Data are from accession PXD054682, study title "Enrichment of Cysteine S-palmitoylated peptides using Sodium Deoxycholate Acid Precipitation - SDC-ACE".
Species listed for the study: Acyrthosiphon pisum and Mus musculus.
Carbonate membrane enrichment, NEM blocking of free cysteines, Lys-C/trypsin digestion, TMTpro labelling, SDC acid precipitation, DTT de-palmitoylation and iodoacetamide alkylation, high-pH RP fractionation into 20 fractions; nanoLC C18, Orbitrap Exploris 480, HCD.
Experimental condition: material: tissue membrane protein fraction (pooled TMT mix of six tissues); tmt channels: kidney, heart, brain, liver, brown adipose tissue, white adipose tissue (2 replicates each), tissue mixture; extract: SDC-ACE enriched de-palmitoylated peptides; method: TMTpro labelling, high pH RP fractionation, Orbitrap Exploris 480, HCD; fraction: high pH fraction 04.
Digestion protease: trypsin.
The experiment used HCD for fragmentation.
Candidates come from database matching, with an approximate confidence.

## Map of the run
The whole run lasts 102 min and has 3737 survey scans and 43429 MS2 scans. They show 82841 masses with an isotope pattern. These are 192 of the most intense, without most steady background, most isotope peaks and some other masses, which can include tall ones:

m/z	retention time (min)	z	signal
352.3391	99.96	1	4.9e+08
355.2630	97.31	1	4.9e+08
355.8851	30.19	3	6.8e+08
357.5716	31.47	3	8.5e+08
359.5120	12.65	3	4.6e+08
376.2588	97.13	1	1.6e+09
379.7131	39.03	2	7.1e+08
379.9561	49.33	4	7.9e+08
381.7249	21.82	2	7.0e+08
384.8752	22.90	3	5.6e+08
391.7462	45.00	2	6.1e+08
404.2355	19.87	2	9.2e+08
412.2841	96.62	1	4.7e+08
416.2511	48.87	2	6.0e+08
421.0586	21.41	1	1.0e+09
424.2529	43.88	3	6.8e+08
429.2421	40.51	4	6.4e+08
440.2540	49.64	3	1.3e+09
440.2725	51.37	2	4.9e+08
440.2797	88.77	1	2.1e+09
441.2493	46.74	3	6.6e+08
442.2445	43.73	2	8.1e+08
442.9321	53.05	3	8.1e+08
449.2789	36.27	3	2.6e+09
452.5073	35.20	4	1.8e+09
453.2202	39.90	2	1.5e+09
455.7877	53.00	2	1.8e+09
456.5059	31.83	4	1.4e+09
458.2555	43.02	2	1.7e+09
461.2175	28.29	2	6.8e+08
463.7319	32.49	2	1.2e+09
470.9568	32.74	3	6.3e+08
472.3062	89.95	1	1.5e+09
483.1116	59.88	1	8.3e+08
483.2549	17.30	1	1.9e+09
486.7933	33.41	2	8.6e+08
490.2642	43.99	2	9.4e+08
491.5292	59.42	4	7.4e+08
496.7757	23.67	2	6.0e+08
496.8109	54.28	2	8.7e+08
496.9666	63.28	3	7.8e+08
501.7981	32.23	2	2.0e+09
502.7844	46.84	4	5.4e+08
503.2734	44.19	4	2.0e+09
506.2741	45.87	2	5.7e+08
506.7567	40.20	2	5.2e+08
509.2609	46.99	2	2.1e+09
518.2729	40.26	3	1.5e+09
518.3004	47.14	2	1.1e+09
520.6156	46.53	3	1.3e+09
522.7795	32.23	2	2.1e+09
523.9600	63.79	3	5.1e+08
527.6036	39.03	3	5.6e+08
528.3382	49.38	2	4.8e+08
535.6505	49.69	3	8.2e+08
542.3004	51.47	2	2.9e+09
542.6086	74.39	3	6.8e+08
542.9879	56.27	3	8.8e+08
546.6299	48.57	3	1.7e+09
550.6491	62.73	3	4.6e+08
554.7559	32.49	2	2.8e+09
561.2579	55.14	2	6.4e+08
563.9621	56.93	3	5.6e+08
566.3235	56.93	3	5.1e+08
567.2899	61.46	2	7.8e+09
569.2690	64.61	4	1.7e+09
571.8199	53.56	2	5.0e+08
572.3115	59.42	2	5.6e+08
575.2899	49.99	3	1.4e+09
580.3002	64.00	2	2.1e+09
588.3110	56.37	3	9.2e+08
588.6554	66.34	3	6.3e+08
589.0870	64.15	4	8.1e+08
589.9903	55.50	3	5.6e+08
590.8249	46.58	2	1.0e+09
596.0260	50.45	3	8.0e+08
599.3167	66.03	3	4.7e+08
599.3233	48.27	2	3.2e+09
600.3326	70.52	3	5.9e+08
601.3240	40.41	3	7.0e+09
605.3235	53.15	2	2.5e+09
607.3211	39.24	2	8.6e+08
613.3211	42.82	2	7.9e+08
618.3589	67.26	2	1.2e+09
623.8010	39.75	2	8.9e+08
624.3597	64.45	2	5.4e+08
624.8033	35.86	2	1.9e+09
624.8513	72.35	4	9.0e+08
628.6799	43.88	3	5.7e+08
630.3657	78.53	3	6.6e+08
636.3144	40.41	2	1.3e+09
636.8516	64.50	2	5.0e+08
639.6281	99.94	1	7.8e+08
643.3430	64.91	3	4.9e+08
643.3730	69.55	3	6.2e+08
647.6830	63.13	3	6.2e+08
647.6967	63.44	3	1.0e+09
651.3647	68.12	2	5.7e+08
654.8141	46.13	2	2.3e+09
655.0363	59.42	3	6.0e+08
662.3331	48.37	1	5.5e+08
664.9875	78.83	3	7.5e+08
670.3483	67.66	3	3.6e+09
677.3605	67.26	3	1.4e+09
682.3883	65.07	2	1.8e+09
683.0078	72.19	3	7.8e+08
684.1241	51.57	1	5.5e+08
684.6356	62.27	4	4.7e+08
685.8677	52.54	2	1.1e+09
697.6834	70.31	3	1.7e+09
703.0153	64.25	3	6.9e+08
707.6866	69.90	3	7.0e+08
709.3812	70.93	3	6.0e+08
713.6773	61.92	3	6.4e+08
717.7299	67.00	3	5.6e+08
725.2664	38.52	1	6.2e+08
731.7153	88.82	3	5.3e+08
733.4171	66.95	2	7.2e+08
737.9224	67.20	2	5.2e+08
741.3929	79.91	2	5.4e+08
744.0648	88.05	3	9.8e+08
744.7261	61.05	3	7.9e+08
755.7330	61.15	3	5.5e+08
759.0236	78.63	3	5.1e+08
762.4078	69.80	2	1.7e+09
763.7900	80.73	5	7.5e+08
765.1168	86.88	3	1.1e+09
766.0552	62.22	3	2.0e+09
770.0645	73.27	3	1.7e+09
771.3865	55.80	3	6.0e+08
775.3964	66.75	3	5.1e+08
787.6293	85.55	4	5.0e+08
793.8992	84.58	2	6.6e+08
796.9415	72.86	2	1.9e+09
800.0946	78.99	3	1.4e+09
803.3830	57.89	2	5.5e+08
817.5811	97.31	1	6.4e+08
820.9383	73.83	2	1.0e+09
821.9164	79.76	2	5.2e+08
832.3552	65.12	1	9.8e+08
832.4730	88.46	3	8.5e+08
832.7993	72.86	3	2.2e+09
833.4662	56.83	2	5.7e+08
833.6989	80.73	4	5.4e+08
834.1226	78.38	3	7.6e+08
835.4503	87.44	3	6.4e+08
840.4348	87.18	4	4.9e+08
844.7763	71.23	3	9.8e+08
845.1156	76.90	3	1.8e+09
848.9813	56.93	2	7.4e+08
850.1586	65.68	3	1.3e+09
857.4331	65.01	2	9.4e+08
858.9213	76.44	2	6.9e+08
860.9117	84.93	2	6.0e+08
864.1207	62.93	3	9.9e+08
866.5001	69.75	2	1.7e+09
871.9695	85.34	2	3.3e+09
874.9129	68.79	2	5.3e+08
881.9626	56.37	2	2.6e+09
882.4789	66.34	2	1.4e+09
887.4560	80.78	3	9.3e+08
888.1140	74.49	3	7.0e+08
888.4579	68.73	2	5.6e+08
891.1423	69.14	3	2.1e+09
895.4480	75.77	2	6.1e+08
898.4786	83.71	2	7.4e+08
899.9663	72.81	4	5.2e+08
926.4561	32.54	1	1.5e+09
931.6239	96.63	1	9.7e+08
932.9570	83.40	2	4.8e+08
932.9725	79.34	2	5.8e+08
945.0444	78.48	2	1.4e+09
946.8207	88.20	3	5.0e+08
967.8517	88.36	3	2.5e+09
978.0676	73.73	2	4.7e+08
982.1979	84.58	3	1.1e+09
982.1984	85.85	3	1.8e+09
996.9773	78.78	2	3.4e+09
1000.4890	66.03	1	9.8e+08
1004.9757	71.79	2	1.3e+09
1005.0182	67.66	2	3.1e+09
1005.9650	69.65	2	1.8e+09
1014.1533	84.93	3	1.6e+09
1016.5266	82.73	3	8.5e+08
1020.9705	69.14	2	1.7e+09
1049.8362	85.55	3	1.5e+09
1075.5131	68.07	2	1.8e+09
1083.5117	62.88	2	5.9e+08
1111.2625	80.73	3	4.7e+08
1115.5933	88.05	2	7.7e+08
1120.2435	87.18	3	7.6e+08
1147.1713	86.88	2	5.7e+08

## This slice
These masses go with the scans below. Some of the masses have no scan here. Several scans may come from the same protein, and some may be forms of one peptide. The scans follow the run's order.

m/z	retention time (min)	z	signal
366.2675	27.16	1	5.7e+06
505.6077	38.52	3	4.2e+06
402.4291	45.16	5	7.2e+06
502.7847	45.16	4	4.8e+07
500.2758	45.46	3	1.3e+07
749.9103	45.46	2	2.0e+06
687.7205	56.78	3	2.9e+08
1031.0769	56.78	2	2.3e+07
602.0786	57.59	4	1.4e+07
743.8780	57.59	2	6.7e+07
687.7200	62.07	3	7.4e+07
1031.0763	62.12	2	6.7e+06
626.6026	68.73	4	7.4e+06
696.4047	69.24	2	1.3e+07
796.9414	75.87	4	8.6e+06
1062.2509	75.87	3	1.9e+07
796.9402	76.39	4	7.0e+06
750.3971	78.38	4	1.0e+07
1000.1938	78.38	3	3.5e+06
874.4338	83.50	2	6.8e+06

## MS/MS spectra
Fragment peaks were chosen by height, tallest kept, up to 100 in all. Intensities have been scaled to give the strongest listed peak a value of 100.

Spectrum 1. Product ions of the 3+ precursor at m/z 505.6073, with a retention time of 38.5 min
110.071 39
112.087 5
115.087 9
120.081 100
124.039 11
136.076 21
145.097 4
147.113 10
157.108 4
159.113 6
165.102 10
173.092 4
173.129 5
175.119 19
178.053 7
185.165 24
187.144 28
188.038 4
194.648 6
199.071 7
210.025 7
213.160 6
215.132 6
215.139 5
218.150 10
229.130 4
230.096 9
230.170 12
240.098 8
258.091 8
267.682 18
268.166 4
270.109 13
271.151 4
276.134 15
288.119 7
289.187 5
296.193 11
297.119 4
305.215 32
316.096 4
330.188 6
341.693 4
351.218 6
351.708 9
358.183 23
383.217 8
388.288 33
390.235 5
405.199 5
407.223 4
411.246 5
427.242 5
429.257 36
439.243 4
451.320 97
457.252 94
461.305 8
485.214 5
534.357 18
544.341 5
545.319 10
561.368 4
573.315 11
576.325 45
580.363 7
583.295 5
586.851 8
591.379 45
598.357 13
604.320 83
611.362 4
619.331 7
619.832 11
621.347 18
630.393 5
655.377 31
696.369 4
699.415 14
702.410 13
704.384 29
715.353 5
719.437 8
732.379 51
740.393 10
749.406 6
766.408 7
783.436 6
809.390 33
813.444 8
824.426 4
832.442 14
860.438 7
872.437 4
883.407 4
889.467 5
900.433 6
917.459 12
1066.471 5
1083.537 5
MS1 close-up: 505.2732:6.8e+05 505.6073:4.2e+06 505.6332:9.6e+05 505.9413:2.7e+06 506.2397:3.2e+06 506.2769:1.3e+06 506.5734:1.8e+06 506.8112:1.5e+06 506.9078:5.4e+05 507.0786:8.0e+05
Peptide call: RNSVFQQGM[Oxidation]K[TMTpro] - secure
Labelled peaks:
- 120.081: imm F
- 451.320: y1
- 457.252: b4
- 604.320: b5
- 732.379: b6
- 576.325: a5
- 591.379: y3-CH4SO
- 429.257: a4
- 305.215: tag ion
- 655.377: y3
- 704.384: a6
- 358.183: b3
- 534.357: y2-CH4SO
- 832.442: a7
- 598.357: y2
- 917.459: b8
- 719.437: y4-CH4SO
- 860.438: b7
- 766.408: y4-NH3
- 900.433: b8-NH3
- 783.436: y4
- 330.188: a3
- 112.087: imm R-NH3
- 889.467: a8
- 715.353: b6-NH3
- 229.130: b4++
- 271.151: b2
- 439.243: b4-H2O

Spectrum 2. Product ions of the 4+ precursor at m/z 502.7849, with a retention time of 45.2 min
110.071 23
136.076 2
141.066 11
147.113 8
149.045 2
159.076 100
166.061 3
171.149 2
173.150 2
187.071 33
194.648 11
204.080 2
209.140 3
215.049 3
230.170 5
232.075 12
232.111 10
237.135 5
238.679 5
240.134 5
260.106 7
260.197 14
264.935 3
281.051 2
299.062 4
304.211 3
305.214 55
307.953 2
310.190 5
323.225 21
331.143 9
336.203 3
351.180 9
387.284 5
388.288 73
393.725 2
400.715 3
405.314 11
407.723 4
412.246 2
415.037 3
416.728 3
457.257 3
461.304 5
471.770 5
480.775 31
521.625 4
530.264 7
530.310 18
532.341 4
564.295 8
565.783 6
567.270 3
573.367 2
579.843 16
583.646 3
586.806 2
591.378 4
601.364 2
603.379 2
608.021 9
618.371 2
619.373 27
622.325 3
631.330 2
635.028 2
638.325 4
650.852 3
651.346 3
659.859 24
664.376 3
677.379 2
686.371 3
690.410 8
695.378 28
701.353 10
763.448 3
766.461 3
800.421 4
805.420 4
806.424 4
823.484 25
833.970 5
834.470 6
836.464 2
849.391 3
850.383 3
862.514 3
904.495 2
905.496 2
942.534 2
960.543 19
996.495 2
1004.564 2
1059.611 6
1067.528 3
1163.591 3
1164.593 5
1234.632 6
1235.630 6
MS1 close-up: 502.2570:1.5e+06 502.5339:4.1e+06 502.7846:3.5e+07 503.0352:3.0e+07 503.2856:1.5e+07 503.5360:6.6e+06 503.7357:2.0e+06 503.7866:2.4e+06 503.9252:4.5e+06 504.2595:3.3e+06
Peptide call: DAK[TMTpro]AC[Carbamidomethyl]VVHGSDLK[TMTpro] - secure
Labelled peaks:
- 159.076: a2
- 305.214: tag ion
- 187.071: b2
- 480.775: y6++
- 695.378: y10++
- 619.373: b3
- 823.484: y5
- 659.859: y9++
- 110.071: imm H
- 960.543: y6
- 530.310: y7++
- 579.843: y8++
- 232.075: AC[Carbamidomethyl] internal
- 232.111: C[Carbamidomethyl]V-CO internal
- 608.021: y11+++
- 331.143: AC[Carbamidomethyl]V internal
- 690.410: b4
- 260.106: C[Carbamidomethyl]V internal
- 1059.611: y7
- 471.770: y6-H2O++
- 310.190: b3++
- 237.135: VH internal
- 591.378: a3
- 664.376: K[TMTpro]AC[Carbamidomethyl] internal
- 651.346: y9-NH3++
- 766.461: y4
- 686.371: y10-H2O++
- 763.448: K[TMTpro]AC[Carbamidomethyl]V internal
- 650.852: y9-H2O++
- 336.203: VVH internal
- 209.140: VH-CO internal
- 1004.564: parent++
- 412.246: y5++
- 204.080: AC[Carbamidomethyl]-CO internal
- 942.534: y6-H2O
- 601.364: b3-H2O

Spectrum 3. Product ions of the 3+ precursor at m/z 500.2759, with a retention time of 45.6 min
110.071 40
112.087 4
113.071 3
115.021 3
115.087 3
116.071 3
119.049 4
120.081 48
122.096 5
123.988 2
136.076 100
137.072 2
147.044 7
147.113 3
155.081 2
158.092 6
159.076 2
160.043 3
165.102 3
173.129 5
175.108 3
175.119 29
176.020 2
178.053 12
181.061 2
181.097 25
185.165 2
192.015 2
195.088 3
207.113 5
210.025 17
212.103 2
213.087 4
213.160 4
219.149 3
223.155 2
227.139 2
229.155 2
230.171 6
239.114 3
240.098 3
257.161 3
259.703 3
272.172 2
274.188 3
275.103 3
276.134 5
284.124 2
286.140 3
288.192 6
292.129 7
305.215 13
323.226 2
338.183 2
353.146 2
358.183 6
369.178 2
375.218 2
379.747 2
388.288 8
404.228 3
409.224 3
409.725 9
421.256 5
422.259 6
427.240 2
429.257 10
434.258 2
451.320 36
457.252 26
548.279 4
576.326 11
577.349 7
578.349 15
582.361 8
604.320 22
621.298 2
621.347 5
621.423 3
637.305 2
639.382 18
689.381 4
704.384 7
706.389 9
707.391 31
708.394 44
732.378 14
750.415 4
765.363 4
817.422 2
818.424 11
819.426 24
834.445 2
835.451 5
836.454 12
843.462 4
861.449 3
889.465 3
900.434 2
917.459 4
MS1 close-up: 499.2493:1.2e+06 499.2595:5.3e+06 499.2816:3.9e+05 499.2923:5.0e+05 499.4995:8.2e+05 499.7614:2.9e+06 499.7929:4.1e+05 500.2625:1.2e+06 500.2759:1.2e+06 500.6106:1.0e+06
Against scan 1, this peptide measures about 15.99 Da lighter. The peaks in common include scan 1's b3, b4, b5, b6, b8 and y1. Moved by the same mass: scan 1's y2 to 582.361, y3 to 639.382.
Peptide call: RNSVFQQGMK[TMTpro] - secure
Labelled peaks:
- 120.081: imm F
- 451.320: y1
- 457.252: b4
- 604.320: b5
- 639.382: y3
- 732.378: b6
- 305.215: tag ion
- 576.326: a5
- 429.257: a4
- 582.361: y2
- 704.384: a6
- 358.183: b3
- 917.459: b8
- 750.415: y4-NH3
- 112.087: imm R-NH3
- 889.465: a8
- 900.434: b8-NH3

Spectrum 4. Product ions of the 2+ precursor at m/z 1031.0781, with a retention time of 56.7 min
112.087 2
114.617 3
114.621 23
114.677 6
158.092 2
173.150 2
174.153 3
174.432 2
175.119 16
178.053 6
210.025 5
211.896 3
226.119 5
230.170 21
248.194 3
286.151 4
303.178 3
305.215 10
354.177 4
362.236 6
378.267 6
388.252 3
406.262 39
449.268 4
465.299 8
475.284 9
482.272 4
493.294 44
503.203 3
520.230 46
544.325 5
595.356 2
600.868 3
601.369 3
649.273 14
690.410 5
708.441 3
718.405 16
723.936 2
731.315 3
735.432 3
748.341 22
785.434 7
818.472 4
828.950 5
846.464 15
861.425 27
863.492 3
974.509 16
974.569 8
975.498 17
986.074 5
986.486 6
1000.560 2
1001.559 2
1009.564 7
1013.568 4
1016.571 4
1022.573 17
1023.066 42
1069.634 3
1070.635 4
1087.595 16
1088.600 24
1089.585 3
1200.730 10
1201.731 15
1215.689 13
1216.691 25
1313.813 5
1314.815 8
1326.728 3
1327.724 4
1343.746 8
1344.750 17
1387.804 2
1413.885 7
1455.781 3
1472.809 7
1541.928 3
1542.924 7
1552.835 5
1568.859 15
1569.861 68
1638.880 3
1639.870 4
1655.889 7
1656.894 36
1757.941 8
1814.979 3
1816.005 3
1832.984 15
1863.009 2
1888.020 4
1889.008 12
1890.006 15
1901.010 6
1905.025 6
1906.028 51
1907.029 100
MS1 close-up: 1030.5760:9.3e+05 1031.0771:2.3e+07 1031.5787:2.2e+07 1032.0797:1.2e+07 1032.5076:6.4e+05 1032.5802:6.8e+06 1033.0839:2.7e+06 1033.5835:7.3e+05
Peptide call: TSPQQK[TMTpro]LIIVEGC[Carbamidomethyl]QR - secure
Labelled peaks:
- 520.230: y4
- 1023.066: parent-NH3++ M+1
- 861.425: y7
- 748.341: y6
- 1022.573: parent-NH3++
- 1087.595: y9
- 175.119: y1
- 974.509: y8
- 649.273: y5
- 1200.730: b8
- 305.215: tag ion
- 1313.813: b9
- 544.325: b7++
- 354.177: PQQ internal
- 286.151: y2-NH3
- 1070.635: b7-H2O M+1
- 303.178: y2
- 503.203: y4-NH3
- 731.315: y6-NH3
- 1069.634: b7-H2O
- 601.369: b8++ M+1
- 600.868: b8++
- 1541.928: b11
- 112.087: imm R-NH3
- 158.092: y1-NH3

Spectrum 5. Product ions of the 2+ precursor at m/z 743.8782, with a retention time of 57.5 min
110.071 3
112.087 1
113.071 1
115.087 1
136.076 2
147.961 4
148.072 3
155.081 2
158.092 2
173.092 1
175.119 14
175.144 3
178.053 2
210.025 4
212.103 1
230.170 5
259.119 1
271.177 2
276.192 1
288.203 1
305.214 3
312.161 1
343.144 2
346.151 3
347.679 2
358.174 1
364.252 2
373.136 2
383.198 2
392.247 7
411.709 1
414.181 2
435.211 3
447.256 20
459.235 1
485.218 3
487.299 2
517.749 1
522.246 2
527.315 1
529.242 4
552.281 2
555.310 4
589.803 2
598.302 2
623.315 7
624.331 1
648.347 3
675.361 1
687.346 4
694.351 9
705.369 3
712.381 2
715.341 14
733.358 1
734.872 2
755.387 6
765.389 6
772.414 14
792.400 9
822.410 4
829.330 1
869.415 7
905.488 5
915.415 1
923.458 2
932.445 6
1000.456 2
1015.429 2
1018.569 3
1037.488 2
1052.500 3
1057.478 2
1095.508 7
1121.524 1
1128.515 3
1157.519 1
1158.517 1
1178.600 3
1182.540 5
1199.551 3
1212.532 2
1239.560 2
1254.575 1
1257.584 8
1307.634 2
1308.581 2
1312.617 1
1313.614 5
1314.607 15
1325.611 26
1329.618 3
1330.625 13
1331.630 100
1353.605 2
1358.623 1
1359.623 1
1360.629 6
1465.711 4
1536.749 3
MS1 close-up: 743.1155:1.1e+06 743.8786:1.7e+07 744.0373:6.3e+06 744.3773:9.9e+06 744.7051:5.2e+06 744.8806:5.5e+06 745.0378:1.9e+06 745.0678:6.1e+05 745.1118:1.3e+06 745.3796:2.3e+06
Peptide call: [TMTpro]-SYC[Carbamidomethyl]PGMGAALR - secure
Labelled peaks:
- 175.119: y1
- 772.414: y8
- 715.341: b3
- 1095.508: y10
- 392.247: b1
- 869.415: b5
- 932.445: y9
- 755.387: y8-NH3
- 687.346: a3
- 555.310: b2
- 1199.551: b9
- 1128.515: b8
- 305.214: tag ion
- 485.218: PGMGAA internal
- 1057.478: b7
- 1000.456: b6
- 271.177: y2-NH3
- 343.144: PGMG internal
- 158.092: y1-NH3
- 136.076: imm Y
- 734.872: parent-H2O++
- 487.299: y5
- 414.181: PGMGA internal
- 364.252: a1
- 915.415: y9-NH3
- 527.315: a2
- 112.087: imm R-NH3
- 675.361: y7
- 288.203: y2

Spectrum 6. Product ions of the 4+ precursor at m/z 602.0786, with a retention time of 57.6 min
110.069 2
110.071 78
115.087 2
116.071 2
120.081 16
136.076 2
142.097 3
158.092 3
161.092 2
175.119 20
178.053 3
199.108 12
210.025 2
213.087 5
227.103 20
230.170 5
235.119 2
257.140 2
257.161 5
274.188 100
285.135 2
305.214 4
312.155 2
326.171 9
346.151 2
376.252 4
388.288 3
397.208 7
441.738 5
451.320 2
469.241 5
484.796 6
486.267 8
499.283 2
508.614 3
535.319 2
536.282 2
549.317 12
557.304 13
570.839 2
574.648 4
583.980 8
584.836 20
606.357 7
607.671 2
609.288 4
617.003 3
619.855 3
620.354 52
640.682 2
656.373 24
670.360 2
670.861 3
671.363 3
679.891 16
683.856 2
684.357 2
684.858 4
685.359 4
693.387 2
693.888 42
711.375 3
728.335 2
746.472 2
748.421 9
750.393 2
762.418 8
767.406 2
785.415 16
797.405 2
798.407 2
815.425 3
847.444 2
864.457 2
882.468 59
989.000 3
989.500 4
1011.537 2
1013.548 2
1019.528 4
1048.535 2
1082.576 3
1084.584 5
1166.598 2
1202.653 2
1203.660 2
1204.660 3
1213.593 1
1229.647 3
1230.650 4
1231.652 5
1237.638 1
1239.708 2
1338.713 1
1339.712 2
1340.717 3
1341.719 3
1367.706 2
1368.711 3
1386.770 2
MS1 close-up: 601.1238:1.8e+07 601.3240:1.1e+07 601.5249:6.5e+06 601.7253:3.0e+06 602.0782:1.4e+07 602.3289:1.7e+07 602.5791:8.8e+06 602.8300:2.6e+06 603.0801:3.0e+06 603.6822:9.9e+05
Peptide call: [TMTpro]-AC[Carbamidomethyl]K[TMTpro]EAAFHPEVAPDVR - secure
Labelled peaks:
- 274.188: y2
- 110.071: imm H
- 882.468: y8
- 620.354: b6++
- 693.888: b7++
- 656.373: y6
- 584.836: b5++
- 227.103: PE internal
- 175.119: y1
- 785.415: y7
- 120.081: imm F
- 557.304: y5
- 199.108: PE-CO internal
- 549.317: b4++
- 326.171: PEV internal
- 486.267: y4
- 762.418: b8++
- 583.980: b10+++
- 397.208: PEVA internal
- 484.796: b3++
- 213.087: PD internal
- 469.241: y4-NH3
- 441.738: y8++
- 257.161: y2-NH3
- 609.288: PEVAPD internal
- 1019.528: y9
- 305.214: tag ion
- 376.252: b1
- 158.092: y1-NH3
- 508.614: b8+++
- 617.003: b11+++
- 711.375: b14+++
- 257.140: FH-CO internal
- 235.119: HP internal
- 640.682: b12+++
- 767.406: y7-H2O
- 864.457: y8-H2O
- 1386.770: b7
- 1166.598: y10
- 536.282: b2
- 1239.708: b6
- 285.135: FH internal
- 312.155: PDV internal
- 1237.638: y11

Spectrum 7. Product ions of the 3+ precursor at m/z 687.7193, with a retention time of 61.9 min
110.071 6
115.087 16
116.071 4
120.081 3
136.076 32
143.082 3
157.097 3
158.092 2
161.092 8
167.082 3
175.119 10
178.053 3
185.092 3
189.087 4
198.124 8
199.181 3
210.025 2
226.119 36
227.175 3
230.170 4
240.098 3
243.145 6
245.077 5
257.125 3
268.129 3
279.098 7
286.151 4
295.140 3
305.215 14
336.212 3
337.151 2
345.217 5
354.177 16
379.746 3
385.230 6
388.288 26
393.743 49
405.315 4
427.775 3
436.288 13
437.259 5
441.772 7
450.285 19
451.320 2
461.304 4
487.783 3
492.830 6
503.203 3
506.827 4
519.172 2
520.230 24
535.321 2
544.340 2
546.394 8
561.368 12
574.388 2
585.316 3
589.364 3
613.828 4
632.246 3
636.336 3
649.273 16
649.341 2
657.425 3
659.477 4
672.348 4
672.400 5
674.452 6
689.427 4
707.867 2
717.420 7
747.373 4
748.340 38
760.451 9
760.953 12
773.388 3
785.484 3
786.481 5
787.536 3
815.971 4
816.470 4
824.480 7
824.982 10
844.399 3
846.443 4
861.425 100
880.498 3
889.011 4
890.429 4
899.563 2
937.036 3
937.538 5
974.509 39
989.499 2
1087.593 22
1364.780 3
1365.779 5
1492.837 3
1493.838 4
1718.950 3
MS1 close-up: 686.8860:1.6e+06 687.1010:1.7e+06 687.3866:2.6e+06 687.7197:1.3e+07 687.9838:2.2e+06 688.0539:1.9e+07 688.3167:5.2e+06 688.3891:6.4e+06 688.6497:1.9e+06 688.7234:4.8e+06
Same neutral mass as scan 4, at another charge, but 5 min later. Shared peaks include scan 4's y1, y4, y5, y6, y7, y8 and y9.
Peptide call: TSPQQK[TMTpro]LIIVEGC[Carbamidomethyl]QR - secure
Labelled peaks:
- 861.425: y7
- 974.509: y8
- 748.340: y6
- 520.230: y4
- 1087.593: y9
- 354.177: PQQ internal
- 649.273: y5
- 305.215: tag ion
- 760.953: y10++ M+1
- 175.119: y1
- 824.982: y11++ M+1
- 760.451: y10++
- 161.092: a2
- 824.480: y11++
- 674.452: QK[TMTpro]L internal
- 937.538: y13++ M+1
- 786.481: PQQK[TMTpro] internal
- 659.477: K[TMTpro]LI internal
- 816.470: y11-NH3++ M+1
- 189.087: b2
- 286.151: y2-NH3
- 689.427: QQK[TMTpro] internal
- 815.971: y11-NH3++
- 844.399: y7-NH3
- 503.203: y4-NH3
- 937.036: y13++
- 487.783: b6++
- 787.536: QK[TMTpro]LI internal
- 632.246: y5-NH3
- 268.129: b3-H2O
- 158.092: y1-NH3
- 899.563: PQQK[TMTpro]L internal
- 535.321: b7-H2O++

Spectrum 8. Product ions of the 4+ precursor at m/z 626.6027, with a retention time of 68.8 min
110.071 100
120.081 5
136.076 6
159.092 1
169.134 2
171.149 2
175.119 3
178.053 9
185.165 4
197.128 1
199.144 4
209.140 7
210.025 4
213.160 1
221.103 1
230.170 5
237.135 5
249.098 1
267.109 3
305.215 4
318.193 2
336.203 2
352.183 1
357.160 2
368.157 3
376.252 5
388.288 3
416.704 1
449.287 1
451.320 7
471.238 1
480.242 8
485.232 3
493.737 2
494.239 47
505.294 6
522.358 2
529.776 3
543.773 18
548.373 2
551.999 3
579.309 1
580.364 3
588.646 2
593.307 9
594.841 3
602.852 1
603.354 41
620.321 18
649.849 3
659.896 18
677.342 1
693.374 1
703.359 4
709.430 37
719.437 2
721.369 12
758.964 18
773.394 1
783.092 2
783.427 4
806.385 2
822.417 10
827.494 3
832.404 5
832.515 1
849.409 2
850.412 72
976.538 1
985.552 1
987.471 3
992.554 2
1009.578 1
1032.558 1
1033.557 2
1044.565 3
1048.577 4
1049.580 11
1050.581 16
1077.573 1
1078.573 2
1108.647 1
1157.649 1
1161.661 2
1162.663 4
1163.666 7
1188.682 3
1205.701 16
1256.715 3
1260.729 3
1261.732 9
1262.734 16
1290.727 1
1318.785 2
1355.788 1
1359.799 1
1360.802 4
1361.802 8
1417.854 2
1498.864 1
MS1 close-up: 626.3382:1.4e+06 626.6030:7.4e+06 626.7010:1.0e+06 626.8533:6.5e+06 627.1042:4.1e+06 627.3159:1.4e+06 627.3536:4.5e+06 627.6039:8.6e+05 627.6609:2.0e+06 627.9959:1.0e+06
Peptide call: [TMTpro]-AEDTEHVVIPVC[Carbamidomethyl]LREK[TMTpro] - secure
Labelled peaks:
- 110.071: imm H
- 850.412: b5
- 494.239: b6++
- 603.354: y7++
- 709.430: y9++
- 620.321: b3
- 659.896: y8++
- 543.773: b7++
- 758.964: y10++
- 1205.701: y7
- 721.369: b4
- 822.417: a5
- 593.307: b8++
- 209.140: HV-CO internal
- 451.320: y1
- 505.294: b2
- 237.135: HV internal
- 832.404: b5-H2O
- 376.252: b1
- 703.359: b4-H2O
- 305.215: tag ion
- 185.165: VI-CO internal
- 199.144: VV internal
- 580.364: y2
- 267.109: EH internal
- 485.232: b6-H2O++
- 827.494: y11++
- 594.841: y7-NH3++
- 1188.682: y7-NH3
- 368.157: TEH internal
- 987.471: b6
- 649.849: b9++
- 551.999: y11+++
- 719.437: y3-NH3
- 336.203: HVV internal
- 1318.785: y8
- 171.149: VV-CO internal
- 357.160: PVC[Carbamidomethyl] internal
- 169.134: PV-CO internal
- 1417.854: y9
- 992.554: y5-NH3
- 693.374: a4
- 1108.647: y6
- 197.128: PV internal
- 449.287: HVVI internal
- 832.515: y4-NH3
- 213.160: VI internal
- 1009.578: y5
- 249.098: EH-H2O internal

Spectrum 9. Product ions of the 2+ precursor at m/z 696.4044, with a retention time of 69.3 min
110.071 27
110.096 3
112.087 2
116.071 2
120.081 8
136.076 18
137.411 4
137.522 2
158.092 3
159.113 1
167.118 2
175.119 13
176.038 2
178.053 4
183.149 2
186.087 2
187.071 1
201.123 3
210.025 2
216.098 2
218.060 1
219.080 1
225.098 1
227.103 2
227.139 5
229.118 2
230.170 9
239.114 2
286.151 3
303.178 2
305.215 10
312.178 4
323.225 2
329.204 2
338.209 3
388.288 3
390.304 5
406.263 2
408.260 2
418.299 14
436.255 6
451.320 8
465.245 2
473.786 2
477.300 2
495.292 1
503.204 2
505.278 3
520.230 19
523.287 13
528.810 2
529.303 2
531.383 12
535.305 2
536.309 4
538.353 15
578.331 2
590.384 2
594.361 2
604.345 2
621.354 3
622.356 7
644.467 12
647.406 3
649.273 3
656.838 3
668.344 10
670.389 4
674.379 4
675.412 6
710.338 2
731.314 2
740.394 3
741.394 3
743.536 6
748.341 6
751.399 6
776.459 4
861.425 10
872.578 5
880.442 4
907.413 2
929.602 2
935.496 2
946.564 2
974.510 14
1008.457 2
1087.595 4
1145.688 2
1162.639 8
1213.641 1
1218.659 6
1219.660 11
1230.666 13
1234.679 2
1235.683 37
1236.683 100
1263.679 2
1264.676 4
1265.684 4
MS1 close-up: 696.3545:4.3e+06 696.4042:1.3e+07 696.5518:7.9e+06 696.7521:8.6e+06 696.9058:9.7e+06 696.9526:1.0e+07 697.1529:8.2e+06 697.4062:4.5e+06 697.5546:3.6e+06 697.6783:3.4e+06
Compared with scan 7, the neutral mass is about 669.34 Da lighter. Shared peaks include scan 7's y1, y4, y5, y6, y7 and y8.
Peptide call: [TMTpro]-LIIVEGC[Carbamidomethyl]QR - secure
Labelled peaks:
- 520.230: y4
- 418.299: b1
- 974.510: y8
- 175.119: y1
- 644.467: b3
- 531.383: b2
- 861.425: y7
- 305.215: tag ion
- 748.341: y6
- 743.536: b4
- 390.304: a1
- 872.578: b5
- 286.151: y2-NH3
- 649.273: y5
- 158.092: y1-NH3
- 503.204: y4-NH3
- 112.087: imm R-NH3
- 929.602: b6
- 731.314: y6-NH3
- 303.178: y2

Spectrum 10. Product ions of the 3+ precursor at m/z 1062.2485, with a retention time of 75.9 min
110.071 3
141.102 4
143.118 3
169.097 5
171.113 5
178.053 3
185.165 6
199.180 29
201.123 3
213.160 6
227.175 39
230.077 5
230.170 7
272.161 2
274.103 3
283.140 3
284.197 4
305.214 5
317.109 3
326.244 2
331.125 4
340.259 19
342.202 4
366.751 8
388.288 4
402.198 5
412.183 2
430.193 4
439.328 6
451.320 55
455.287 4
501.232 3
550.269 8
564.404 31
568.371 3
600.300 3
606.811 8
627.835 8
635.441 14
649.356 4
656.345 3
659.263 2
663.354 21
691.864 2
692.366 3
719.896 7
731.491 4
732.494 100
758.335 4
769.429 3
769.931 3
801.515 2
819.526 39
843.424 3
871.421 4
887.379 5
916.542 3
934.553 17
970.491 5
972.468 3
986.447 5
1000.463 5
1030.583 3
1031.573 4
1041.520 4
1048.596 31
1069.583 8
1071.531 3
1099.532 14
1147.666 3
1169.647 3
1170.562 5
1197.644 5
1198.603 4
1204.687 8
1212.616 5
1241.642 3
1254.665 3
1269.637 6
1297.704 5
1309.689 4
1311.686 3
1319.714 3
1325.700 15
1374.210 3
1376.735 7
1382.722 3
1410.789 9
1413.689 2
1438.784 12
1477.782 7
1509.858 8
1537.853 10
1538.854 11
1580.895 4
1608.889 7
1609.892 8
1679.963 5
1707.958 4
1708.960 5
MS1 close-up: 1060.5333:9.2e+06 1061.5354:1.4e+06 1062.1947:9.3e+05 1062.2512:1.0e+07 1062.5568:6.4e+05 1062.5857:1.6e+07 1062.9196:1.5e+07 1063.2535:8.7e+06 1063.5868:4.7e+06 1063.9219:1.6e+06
Peptide call: LIIVEGC[Carbamidomethyl]QRQGAIVAVTGDGVNDSPALK[TMTpro] - secure
Labelled peaks:
- 732.494: y4
- 451.320: y1
- 819.526: y5
- 227.175: b2
- 1048.596: y7
- 564.404: y2
- 199.180: a2
- 663.354: b12++
- 340.259: b3
- 934.553: y6
- 1325.700: b12
- 635.441: y3
- 1438.784: b13
- 1538.854: b14 M+1
- 1537.853: b14
- 1410.789: a13
- 1204.687: y9
- 1509.858: a14
- 366.751: y4++
- 627.835: b11++
- 1609.892: b15 M+1
- 1069.583: b9
- 1376.735: y11
- 719.896: b13++
- 1608.889: b15
- 1477.782: y12
- 185.165: IV-CO internal
- 213.160: IV internal
- 439.328: b4
- 169.097: PA internal
- 1679.963: a16
- 1297.704: a12
- 1708.960: b16 M+1
- 230.077: ND internal
- 1197.644: b10
- 171.113: VA internal
- 305.214: tag ion
- 1707.958: b16
- 1031.573: y7-NH3
- 342.202: IVE internal
- 455.287: IIVE internal
- 1580.895: a15
- 331.125: TGDG internal
- 284.197: AIV internal
- 141.102: PA-CO internal
- 274.103: TGD internal
- 317.109: NDS internal
- 1319.714: y10
- 1254.665: b11
- 1147.666: y8
- 568.371: b5
- 769.931: b14++ M+1
- 143.118: VA-CO internal
- 769.429: b14++
- 201.123: VT internal
- 916.542: y6-H2O
- 1030.583: y7-H2O
- 1169.647: a10
- 272.161: AVT internal
- 801.515: y5-H2O
- 326.244: IIV internal

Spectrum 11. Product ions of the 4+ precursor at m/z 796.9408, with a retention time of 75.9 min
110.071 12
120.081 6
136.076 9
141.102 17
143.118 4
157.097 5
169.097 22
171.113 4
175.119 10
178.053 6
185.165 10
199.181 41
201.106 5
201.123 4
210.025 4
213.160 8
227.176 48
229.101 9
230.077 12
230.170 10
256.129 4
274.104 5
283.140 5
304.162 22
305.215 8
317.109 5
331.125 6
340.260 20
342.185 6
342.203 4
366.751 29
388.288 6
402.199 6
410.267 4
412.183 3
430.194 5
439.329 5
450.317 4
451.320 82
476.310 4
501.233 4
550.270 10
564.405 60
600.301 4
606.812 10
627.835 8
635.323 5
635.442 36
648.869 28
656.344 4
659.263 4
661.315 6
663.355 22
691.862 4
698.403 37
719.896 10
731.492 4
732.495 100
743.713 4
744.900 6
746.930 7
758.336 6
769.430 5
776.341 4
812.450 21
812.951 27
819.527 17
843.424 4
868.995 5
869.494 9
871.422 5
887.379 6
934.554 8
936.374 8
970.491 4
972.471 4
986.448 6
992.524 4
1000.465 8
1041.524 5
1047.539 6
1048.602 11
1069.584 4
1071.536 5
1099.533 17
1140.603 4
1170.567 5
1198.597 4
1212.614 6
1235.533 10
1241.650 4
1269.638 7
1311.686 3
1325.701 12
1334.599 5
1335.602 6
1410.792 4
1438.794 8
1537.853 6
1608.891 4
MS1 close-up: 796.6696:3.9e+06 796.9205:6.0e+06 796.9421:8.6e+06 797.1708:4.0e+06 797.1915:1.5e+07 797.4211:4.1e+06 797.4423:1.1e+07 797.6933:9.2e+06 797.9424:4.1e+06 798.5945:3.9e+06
The same neutral mass as scan 10, at another charge and at about the same time. The peaks in common include scan 10's y1, y2, y3, y4, y4++, y5, y6 and y7.
Peptide call: LIIVEGC[Carbamidomethyl]QRQGAIVAVTGDGVNDSPALK[TMTpro] - secure
Labelled peaks:
- 732.495: y4
- 451.320: y1
- 564.405: y2
- 227.176: b2
- 199.181: a2
- 635.442: y3
- 366.751: y4++
- 663.355: b12++
- 169.097: PA internal
- 340.260: b3
- 819.527: y5
- 141.102: PA-CO internal
- 1325.701: b12
- 230.077: ND internal
- 1048.602: y7
- 719.896: b13++
- 185.165: IV-CO internal
- 305.215: tag ion
- 1438.794: b13
- 627.835: b11++
- 213.160: IV internal
- 934.554: y6
- 1537.853: b14
- 331.125: TGDG internal
- 439.329: b4
- 317.109: NDS internal
- 769.430: b14++
- 157.097: GV internal
- 274.104: TGD internal
- 171.113: VA internal
- 1608.891: b15
- 201.123: VT internal
- 1410.792: a13
- 256.129: SPA internal
- 1069.584: b9
- 342.203: IVE internal
- 143.118: VA-CO internal
- 410.267: y5++

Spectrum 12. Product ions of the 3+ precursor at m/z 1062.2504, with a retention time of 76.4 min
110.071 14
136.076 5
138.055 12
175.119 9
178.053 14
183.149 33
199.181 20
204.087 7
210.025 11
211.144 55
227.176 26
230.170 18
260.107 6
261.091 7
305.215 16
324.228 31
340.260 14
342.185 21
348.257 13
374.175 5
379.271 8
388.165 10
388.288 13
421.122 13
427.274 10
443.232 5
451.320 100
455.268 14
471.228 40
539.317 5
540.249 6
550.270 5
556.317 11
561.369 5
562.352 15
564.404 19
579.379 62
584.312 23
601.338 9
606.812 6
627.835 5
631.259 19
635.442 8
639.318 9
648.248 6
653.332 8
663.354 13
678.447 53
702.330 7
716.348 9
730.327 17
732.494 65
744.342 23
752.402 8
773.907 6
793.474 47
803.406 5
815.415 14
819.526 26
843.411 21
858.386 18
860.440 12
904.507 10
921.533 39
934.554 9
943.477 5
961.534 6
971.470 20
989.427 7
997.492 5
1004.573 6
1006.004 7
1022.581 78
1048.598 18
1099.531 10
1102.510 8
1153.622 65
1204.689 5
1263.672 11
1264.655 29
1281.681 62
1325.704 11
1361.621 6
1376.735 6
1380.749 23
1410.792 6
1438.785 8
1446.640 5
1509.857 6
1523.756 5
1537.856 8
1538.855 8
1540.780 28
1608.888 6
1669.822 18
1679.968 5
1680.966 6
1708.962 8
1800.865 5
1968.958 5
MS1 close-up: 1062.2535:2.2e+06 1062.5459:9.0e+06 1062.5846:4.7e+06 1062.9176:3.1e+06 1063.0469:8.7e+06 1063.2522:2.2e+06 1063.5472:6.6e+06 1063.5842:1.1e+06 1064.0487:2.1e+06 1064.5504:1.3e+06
Same neutral mass as scan 11, at another charge. Recurring here: scan 11's b15, y1, y2, y3, y4, y5, y6 and y7.
Peptide call: LIIVEGC[Carbamidomethyl]QRQGAIVAVTGDGVNDSPALK[TMTpro] - secure
Labelled peaks:
- 451.320: y1
- 732.494: y4
- 227.176: b2
- 819.526: y5
- 199.181: a2
- 564.404: y2
- 1048.598: y7
- 305.215: tag ion
- 340.260: b3
- 663.354: b12++
- 1325.704: b12
- 934.554: y6
- 635.442: y3
- 1438.785: b13
- 1538.855: b14 M+1
- 1537.856: b14
- 1376.735: y11
- 1410.792: a13
- 1509.857: a14
- 1608.888: b15
- 1204.689: y9
- 627.835: b11++

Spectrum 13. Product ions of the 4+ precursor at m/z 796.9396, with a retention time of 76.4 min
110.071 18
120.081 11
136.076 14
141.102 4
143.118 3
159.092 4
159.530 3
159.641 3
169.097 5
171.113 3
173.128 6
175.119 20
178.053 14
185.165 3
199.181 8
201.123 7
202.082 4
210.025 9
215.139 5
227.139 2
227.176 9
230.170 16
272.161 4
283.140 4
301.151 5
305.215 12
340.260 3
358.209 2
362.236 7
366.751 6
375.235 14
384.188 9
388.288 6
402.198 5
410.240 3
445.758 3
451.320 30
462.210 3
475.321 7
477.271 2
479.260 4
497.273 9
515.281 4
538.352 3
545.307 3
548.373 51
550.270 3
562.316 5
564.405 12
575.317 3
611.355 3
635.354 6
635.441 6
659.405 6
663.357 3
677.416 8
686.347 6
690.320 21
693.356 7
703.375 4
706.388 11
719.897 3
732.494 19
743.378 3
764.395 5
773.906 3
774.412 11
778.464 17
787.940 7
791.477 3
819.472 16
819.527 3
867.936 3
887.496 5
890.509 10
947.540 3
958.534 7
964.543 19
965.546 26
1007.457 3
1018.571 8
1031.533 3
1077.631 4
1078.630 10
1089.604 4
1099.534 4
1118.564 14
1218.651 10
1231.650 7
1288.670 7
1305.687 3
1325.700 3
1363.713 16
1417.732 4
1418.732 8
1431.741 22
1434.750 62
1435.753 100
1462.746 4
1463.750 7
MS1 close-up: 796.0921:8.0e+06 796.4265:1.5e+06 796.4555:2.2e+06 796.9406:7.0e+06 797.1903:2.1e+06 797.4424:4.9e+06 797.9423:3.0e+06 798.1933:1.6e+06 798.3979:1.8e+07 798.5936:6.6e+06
Same neutral mass as scan 12, at another charge and at about the same time. Recurring here: scan 12's b3, b12, b12++, y1, y2, y3, y4 and y5.
Peptide call: LIIVEGC[Carbamidomethyl]QRQGAIVAVTGDGVNDSPALK[TMTpro] - probable
Labelled peaks:
- 451.320: y1
- 732.494: y4
- 564.405: y2
- 305.215: tag ion
- 227.176: b2
- 199.181: a2
- 366.751: y4++
- 635.441: y3
- 340.260: b3
- 663.357: b12++
- 1325.700: b12
- 819.527: y5
- 719.897: b13++

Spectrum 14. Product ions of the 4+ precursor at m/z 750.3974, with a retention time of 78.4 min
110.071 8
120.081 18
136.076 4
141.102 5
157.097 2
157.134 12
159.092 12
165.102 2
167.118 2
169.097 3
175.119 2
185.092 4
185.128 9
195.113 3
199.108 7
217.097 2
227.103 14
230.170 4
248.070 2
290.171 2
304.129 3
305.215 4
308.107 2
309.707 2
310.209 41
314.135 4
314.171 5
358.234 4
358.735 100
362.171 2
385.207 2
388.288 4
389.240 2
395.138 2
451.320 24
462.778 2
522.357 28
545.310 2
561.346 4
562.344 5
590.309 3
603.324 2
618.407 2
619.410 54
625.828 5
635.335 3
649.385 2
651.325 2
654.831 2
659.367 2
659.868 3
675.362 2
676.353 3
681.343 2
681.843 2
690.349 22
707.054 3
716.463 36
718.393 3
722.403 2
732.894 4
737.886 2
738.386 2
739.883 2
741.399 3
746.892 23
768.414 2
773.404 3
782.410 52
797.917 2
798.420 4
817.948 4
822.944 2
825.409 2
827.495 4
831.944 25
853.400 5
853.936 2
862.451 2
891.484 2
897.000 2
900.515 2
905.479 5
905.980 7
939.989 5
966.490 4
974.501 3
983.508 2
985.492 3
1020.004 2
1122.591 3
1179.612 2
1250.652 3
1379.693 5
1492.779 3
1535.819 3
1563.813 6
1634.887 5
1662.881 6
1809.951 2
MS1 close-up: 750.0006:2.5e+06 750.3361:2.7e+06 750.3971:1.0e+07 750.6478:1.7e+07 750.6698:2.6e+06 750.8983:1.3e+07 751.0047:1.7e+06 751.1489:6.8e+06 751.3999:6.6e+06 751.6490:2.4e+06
Peptide call: ALEATTEHIRQELAVFC[Carbamidomethyl]SPEPPAK[TMTpro] - secure
Labelled peaks:
- 358.735: y4++
- 619.410: y3
- 782.410: b14++
- 310.209: y3++
- 716.463: y4
- 522.357: y2
- 831.944: b15++
- 451.320: y1
- 746.892: b13++
- 690.349: b12++
- 120.081: imm F
- 227.103: PE internal
- 157.134: a2
- 185.128: b2
- 110.071: imm H
- 199.108: PE-CO internal
- 905.980: b16++ M+1
- 1662.881: b15
- 1563.813: b14
- 905.479: b16++
- 853.400: b8
- 141.102: PA-CO internal
- 314.171: b3
- 1379.693: b12
- 625.828: b11++
- 1634.887: a15
- 185.092: SP internal
- 827.495: y5-H2O
- 314.135: SPE internal
- 305.215: tag ion
- 966.490: b9
- 169.097: PA internal
- 773.404: b14-H2O++
- 1492.779: b13
- 985.492: b17++
- 1250.652: b11
- 195.113: PP internal
- 1122.591: b10
- 1535.819: a14
- 308.107: FC[Carbamidomethyl] internal
- 1020.004: b18-H2O++
- 1809.951: b16
- 157.097: SP-CO internal
- 462.778: y6-H2O++
- 248.070: C[Carbamidomethyl]S internal
- 681.843: b12-NH3++
- 395.138: FC[Carbamidomethyl]S internal
- 385.207: b4
- 738.386: b13-H2O++ M+1
- 822.944: b15-H2O++
- 167.118: b2-H2O
- 737.886: b13-H2O++
- 681.343: b12-H2O++
- 825.409: a8

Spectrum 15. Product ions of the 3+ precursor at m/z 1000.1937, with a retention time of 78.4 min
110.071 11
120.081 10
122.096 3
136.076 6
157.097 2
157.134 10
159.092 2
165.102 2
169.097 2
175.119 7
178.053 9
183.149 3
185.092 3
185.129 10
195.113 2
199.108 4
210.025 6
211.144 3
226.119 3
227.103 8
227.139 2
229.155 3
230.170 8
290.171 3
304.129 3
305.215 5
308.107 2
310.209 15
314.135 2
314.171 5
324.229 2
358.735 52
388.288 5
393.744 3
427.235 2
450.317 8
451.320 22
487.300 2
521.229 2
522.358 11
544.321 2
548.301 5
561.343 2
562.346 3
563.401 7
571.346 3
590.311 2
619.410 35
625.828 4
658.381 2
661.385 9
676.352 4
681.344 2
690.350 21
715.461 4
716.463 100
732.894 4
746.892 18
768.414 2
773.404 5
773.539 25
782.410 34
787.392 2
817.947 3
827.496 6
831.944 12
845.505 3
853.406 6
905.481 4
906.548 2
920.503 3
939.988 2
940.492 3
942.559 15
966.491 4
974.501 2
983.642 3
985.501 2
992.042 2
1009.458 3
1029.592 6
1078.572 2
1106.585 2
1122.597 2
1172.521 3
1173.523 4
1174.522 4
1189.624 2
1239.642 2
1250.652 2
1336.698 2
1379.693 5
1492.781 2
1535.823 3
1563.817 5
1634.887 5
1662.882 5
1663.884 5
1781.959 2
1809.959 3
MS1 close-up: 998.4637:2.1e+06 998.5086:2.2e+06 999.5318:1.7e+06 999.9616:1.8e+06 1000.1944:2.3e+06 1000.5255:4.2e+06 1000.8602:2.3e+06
Same neutral mass as scan 14, at another charge and at about the same time. Shared peaks include scan 14's b16++, b17++, y1, y2, y3, y3++, y4 and y4++.
Peptide call: ALEATTEHIRQELAVFC[Carbamidomethyl]SPEPPAK[TMTpro] - secure
Labelled peaks:
- 716.463: y4
- 358.735: y4++
- 619.410: y3
- 782.410: b14++
- 451.320: y1
- 690.350: b12++
- 746.892: b13++
- 310.209: y3++
- 942.559: y6
- 831.944: b15++
- 110.071: imm H
- 522.358: y2
- 120.081: imm F
- 185.129: b2
- 157.134: a2
- 227.103: PE internal
- 853.406: b8
- 1029.592: y7
- 827.496: y5-H2O
- 1663.884: b15 M+1
- 1634.887: a15
- 1379.693: b12
- 305.215: tag ion
- 1563.817: b14
- 314.171: b3
- 773.404: b14-H2O++
- 1662.882: b15
- 966.491: b9
- 625.828: b11++
- 905.481: b16++
- 199.108: PE-CO internal
- 845.505: y5
- 1809.959: b16
- 185.092: SP internal
- 1535.823: a14
- 681.344: b12-H2O++
- 1336.698: y9
- 308.107: FC[Carbamidomethyl] internal
- 1189.624: y8
- 1250.652: b11
- 314.135: SPE internal
- 157.097: SP-CO internal
- 169.097: PA internal
- 1122.597: b10
- 1781.959: a16
- 1492.781: b13
- 195.113: PP internal
- 985.501: b17++

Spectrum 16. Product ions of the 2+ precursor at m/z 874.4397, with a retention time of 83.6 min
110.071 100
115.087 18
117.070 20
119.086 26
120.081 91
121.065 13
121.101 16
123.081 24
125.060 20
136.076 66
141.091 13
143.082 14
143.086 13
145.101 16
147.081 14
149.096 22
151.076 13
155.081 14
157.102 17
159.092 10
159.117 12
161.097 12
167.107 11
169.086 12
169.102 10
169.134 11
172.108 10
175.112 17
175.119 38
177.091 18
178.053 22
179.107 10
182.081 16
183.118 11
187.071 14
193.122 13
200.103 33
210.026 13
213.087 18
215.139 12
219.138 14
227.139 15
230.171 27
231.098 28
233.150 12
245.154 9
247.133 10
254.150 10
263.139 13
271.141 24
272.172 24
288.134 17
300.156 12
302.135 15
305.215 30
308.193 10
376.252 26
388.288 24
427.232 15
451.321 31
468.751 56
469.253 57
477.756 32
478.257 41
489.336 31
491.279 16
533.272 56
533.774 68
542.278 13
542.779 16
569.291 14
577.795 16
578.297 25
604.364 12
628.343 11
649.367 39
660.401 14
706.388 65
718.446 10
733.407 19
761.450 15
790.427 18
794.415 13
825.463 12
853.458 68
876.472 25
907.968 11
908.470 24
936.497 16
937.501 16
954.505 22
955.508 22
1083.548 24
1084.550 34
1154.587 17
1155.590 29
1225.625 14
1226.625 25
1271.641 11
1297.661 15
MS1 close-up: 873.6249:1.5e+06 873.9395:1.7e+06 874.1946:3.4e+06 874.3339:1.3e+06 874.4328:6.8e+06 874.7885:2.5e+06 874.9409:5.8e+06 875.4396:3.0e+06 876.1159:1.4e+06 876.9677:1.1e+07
Peptide call: [TMTpro]-ALC[Carbamidomethyl]GFTEAAAQAAY - secure
Labelled peaks:
- 120.081: imm F
- 853.458: b5
- 136.076: imm Y
- 706.388: b4
- 649.367: b3
- 489.336: b2
- 305.215: tag ion
- 376.252: b1
- 1083.548: b7
- 271.141: AAQ internal
- 955.508: b6 M+1
- 954.505: b6
- 1154.587: b8
- 937.501: b6-H2O M+1
- 182.081: y1
- 936.497: b6-H2O
- 302.135: TEA internal
- 1225.625: b9
- 825.463: a5

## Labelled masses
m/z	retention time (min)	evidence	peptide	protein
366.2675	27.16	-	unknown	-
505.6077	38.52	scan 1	RNSVFQQGM[Oxidation]K[TMTpro]	Atp1a1 (or a close relative)
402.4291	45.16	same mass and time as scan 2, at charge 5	DAK[TMTpro]AC[Carbamidomethyl]VVHGSDLK[TMTpro]	Atp1a1
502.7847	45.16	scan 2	DAK[TMTpro]AC[Carbamidomethyl]VVHGSDLK[TMTpro]	Atp1a1
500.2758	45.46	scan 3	RNSVFQQGMK[TMTpro]	Atp1a1 (or a close relative)
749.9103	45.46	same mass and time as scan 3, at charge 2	RNSVFQQGMK[TMTpro]	Atp1a1 (or a close relative)
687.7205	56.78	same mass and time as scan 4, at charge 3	TSPQQK[TMTpro]LIIVEGC[Carbamidomethyl]QR	Atp1a1 (or a close relative)
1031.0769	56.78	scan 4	TSPQQK[TMTpro]LIIVEGC[Carbamidomethyl]QR	Atp1a1 (or a close relative)
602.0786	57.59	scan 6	[TMTpro]-AC[Carbamidomethyl]K[TMTpro]EAAFHPEVAPDVR	Tln1
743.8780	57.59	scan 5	[TMTpro]-SYC[Carbamidomethyl]PGMGAALR	Atp1a1
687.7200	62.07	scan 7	TSPQQK[TMTpro]LIIVEGC[Carbamidomethyl]QR	Atp1a1 (or a close relative)
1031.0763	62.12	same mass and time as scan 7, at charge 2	TSPQQK[TMTpro]LIIVEGC[Carbamidomethyl]QR	Atp1a1 (or a close relative)
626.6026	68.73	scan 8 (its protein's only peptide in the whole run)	[TMTpro]-AEDTEHVVIPVC[Carbamidomethyl]LREK[TMTpro]	Usp15 (rests on one peptide)
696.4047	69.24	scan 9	[TMTpro]-LIIVEGC[Carbamidomethyl]QR	Atp1a1 (or a close relative)
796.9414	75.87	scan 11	LIIVEGC[Carbamidomethyl]QRQGAIVAVTGDGVNDSPALK[TMTpro]	Atp1a1 (or a close relative)
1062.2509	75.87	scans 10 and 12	LIIVEGC[Carbamidomethyl]QRQGAIVAVTGDGVNDSPALK[TMTpro]	Atp1a1 (or a close relative)
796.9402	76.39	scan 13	LIIVEGC[Carbamidomethyl]QRQGAIVAVTGDGVNDSPALK[TMTpro]	Atp1a1 (or a close relative)
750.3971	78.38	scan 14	ALEATTEHIRQELAVFC[Carbamidomethyl]SPEPPAK[TMTpro]	Tln1
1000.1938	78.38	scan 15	ALEATTEHIRQELAVFC[Carbamidomethyl]SPEPPAK[TMTpro]	Tln1
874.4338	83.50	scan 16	[TMTpro]-ALC[Carbamidomethyl]GFTEAAAQAAY	Tln1

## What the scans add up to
- Scans 1, 2, 3, 4, 5, 7, 9, 10, 11, 12 and 13: 6 peptides of Sodium/potassium-transporting ATPase subunit alpha-1 (Atp1a1, Q8VDN2). These scans cover residues 659-671, 693-726, 941-950 and 969-979 of its 1023 residues. 4 of the peptides could also come from a close relative.
- Scans 6, 14, 15 and 16: 3 peptides of Talin-1 (Tln1, P26039). These scans cover residues 1432-1445, 2145-2168 and 2218-2233 of its 2541 residues.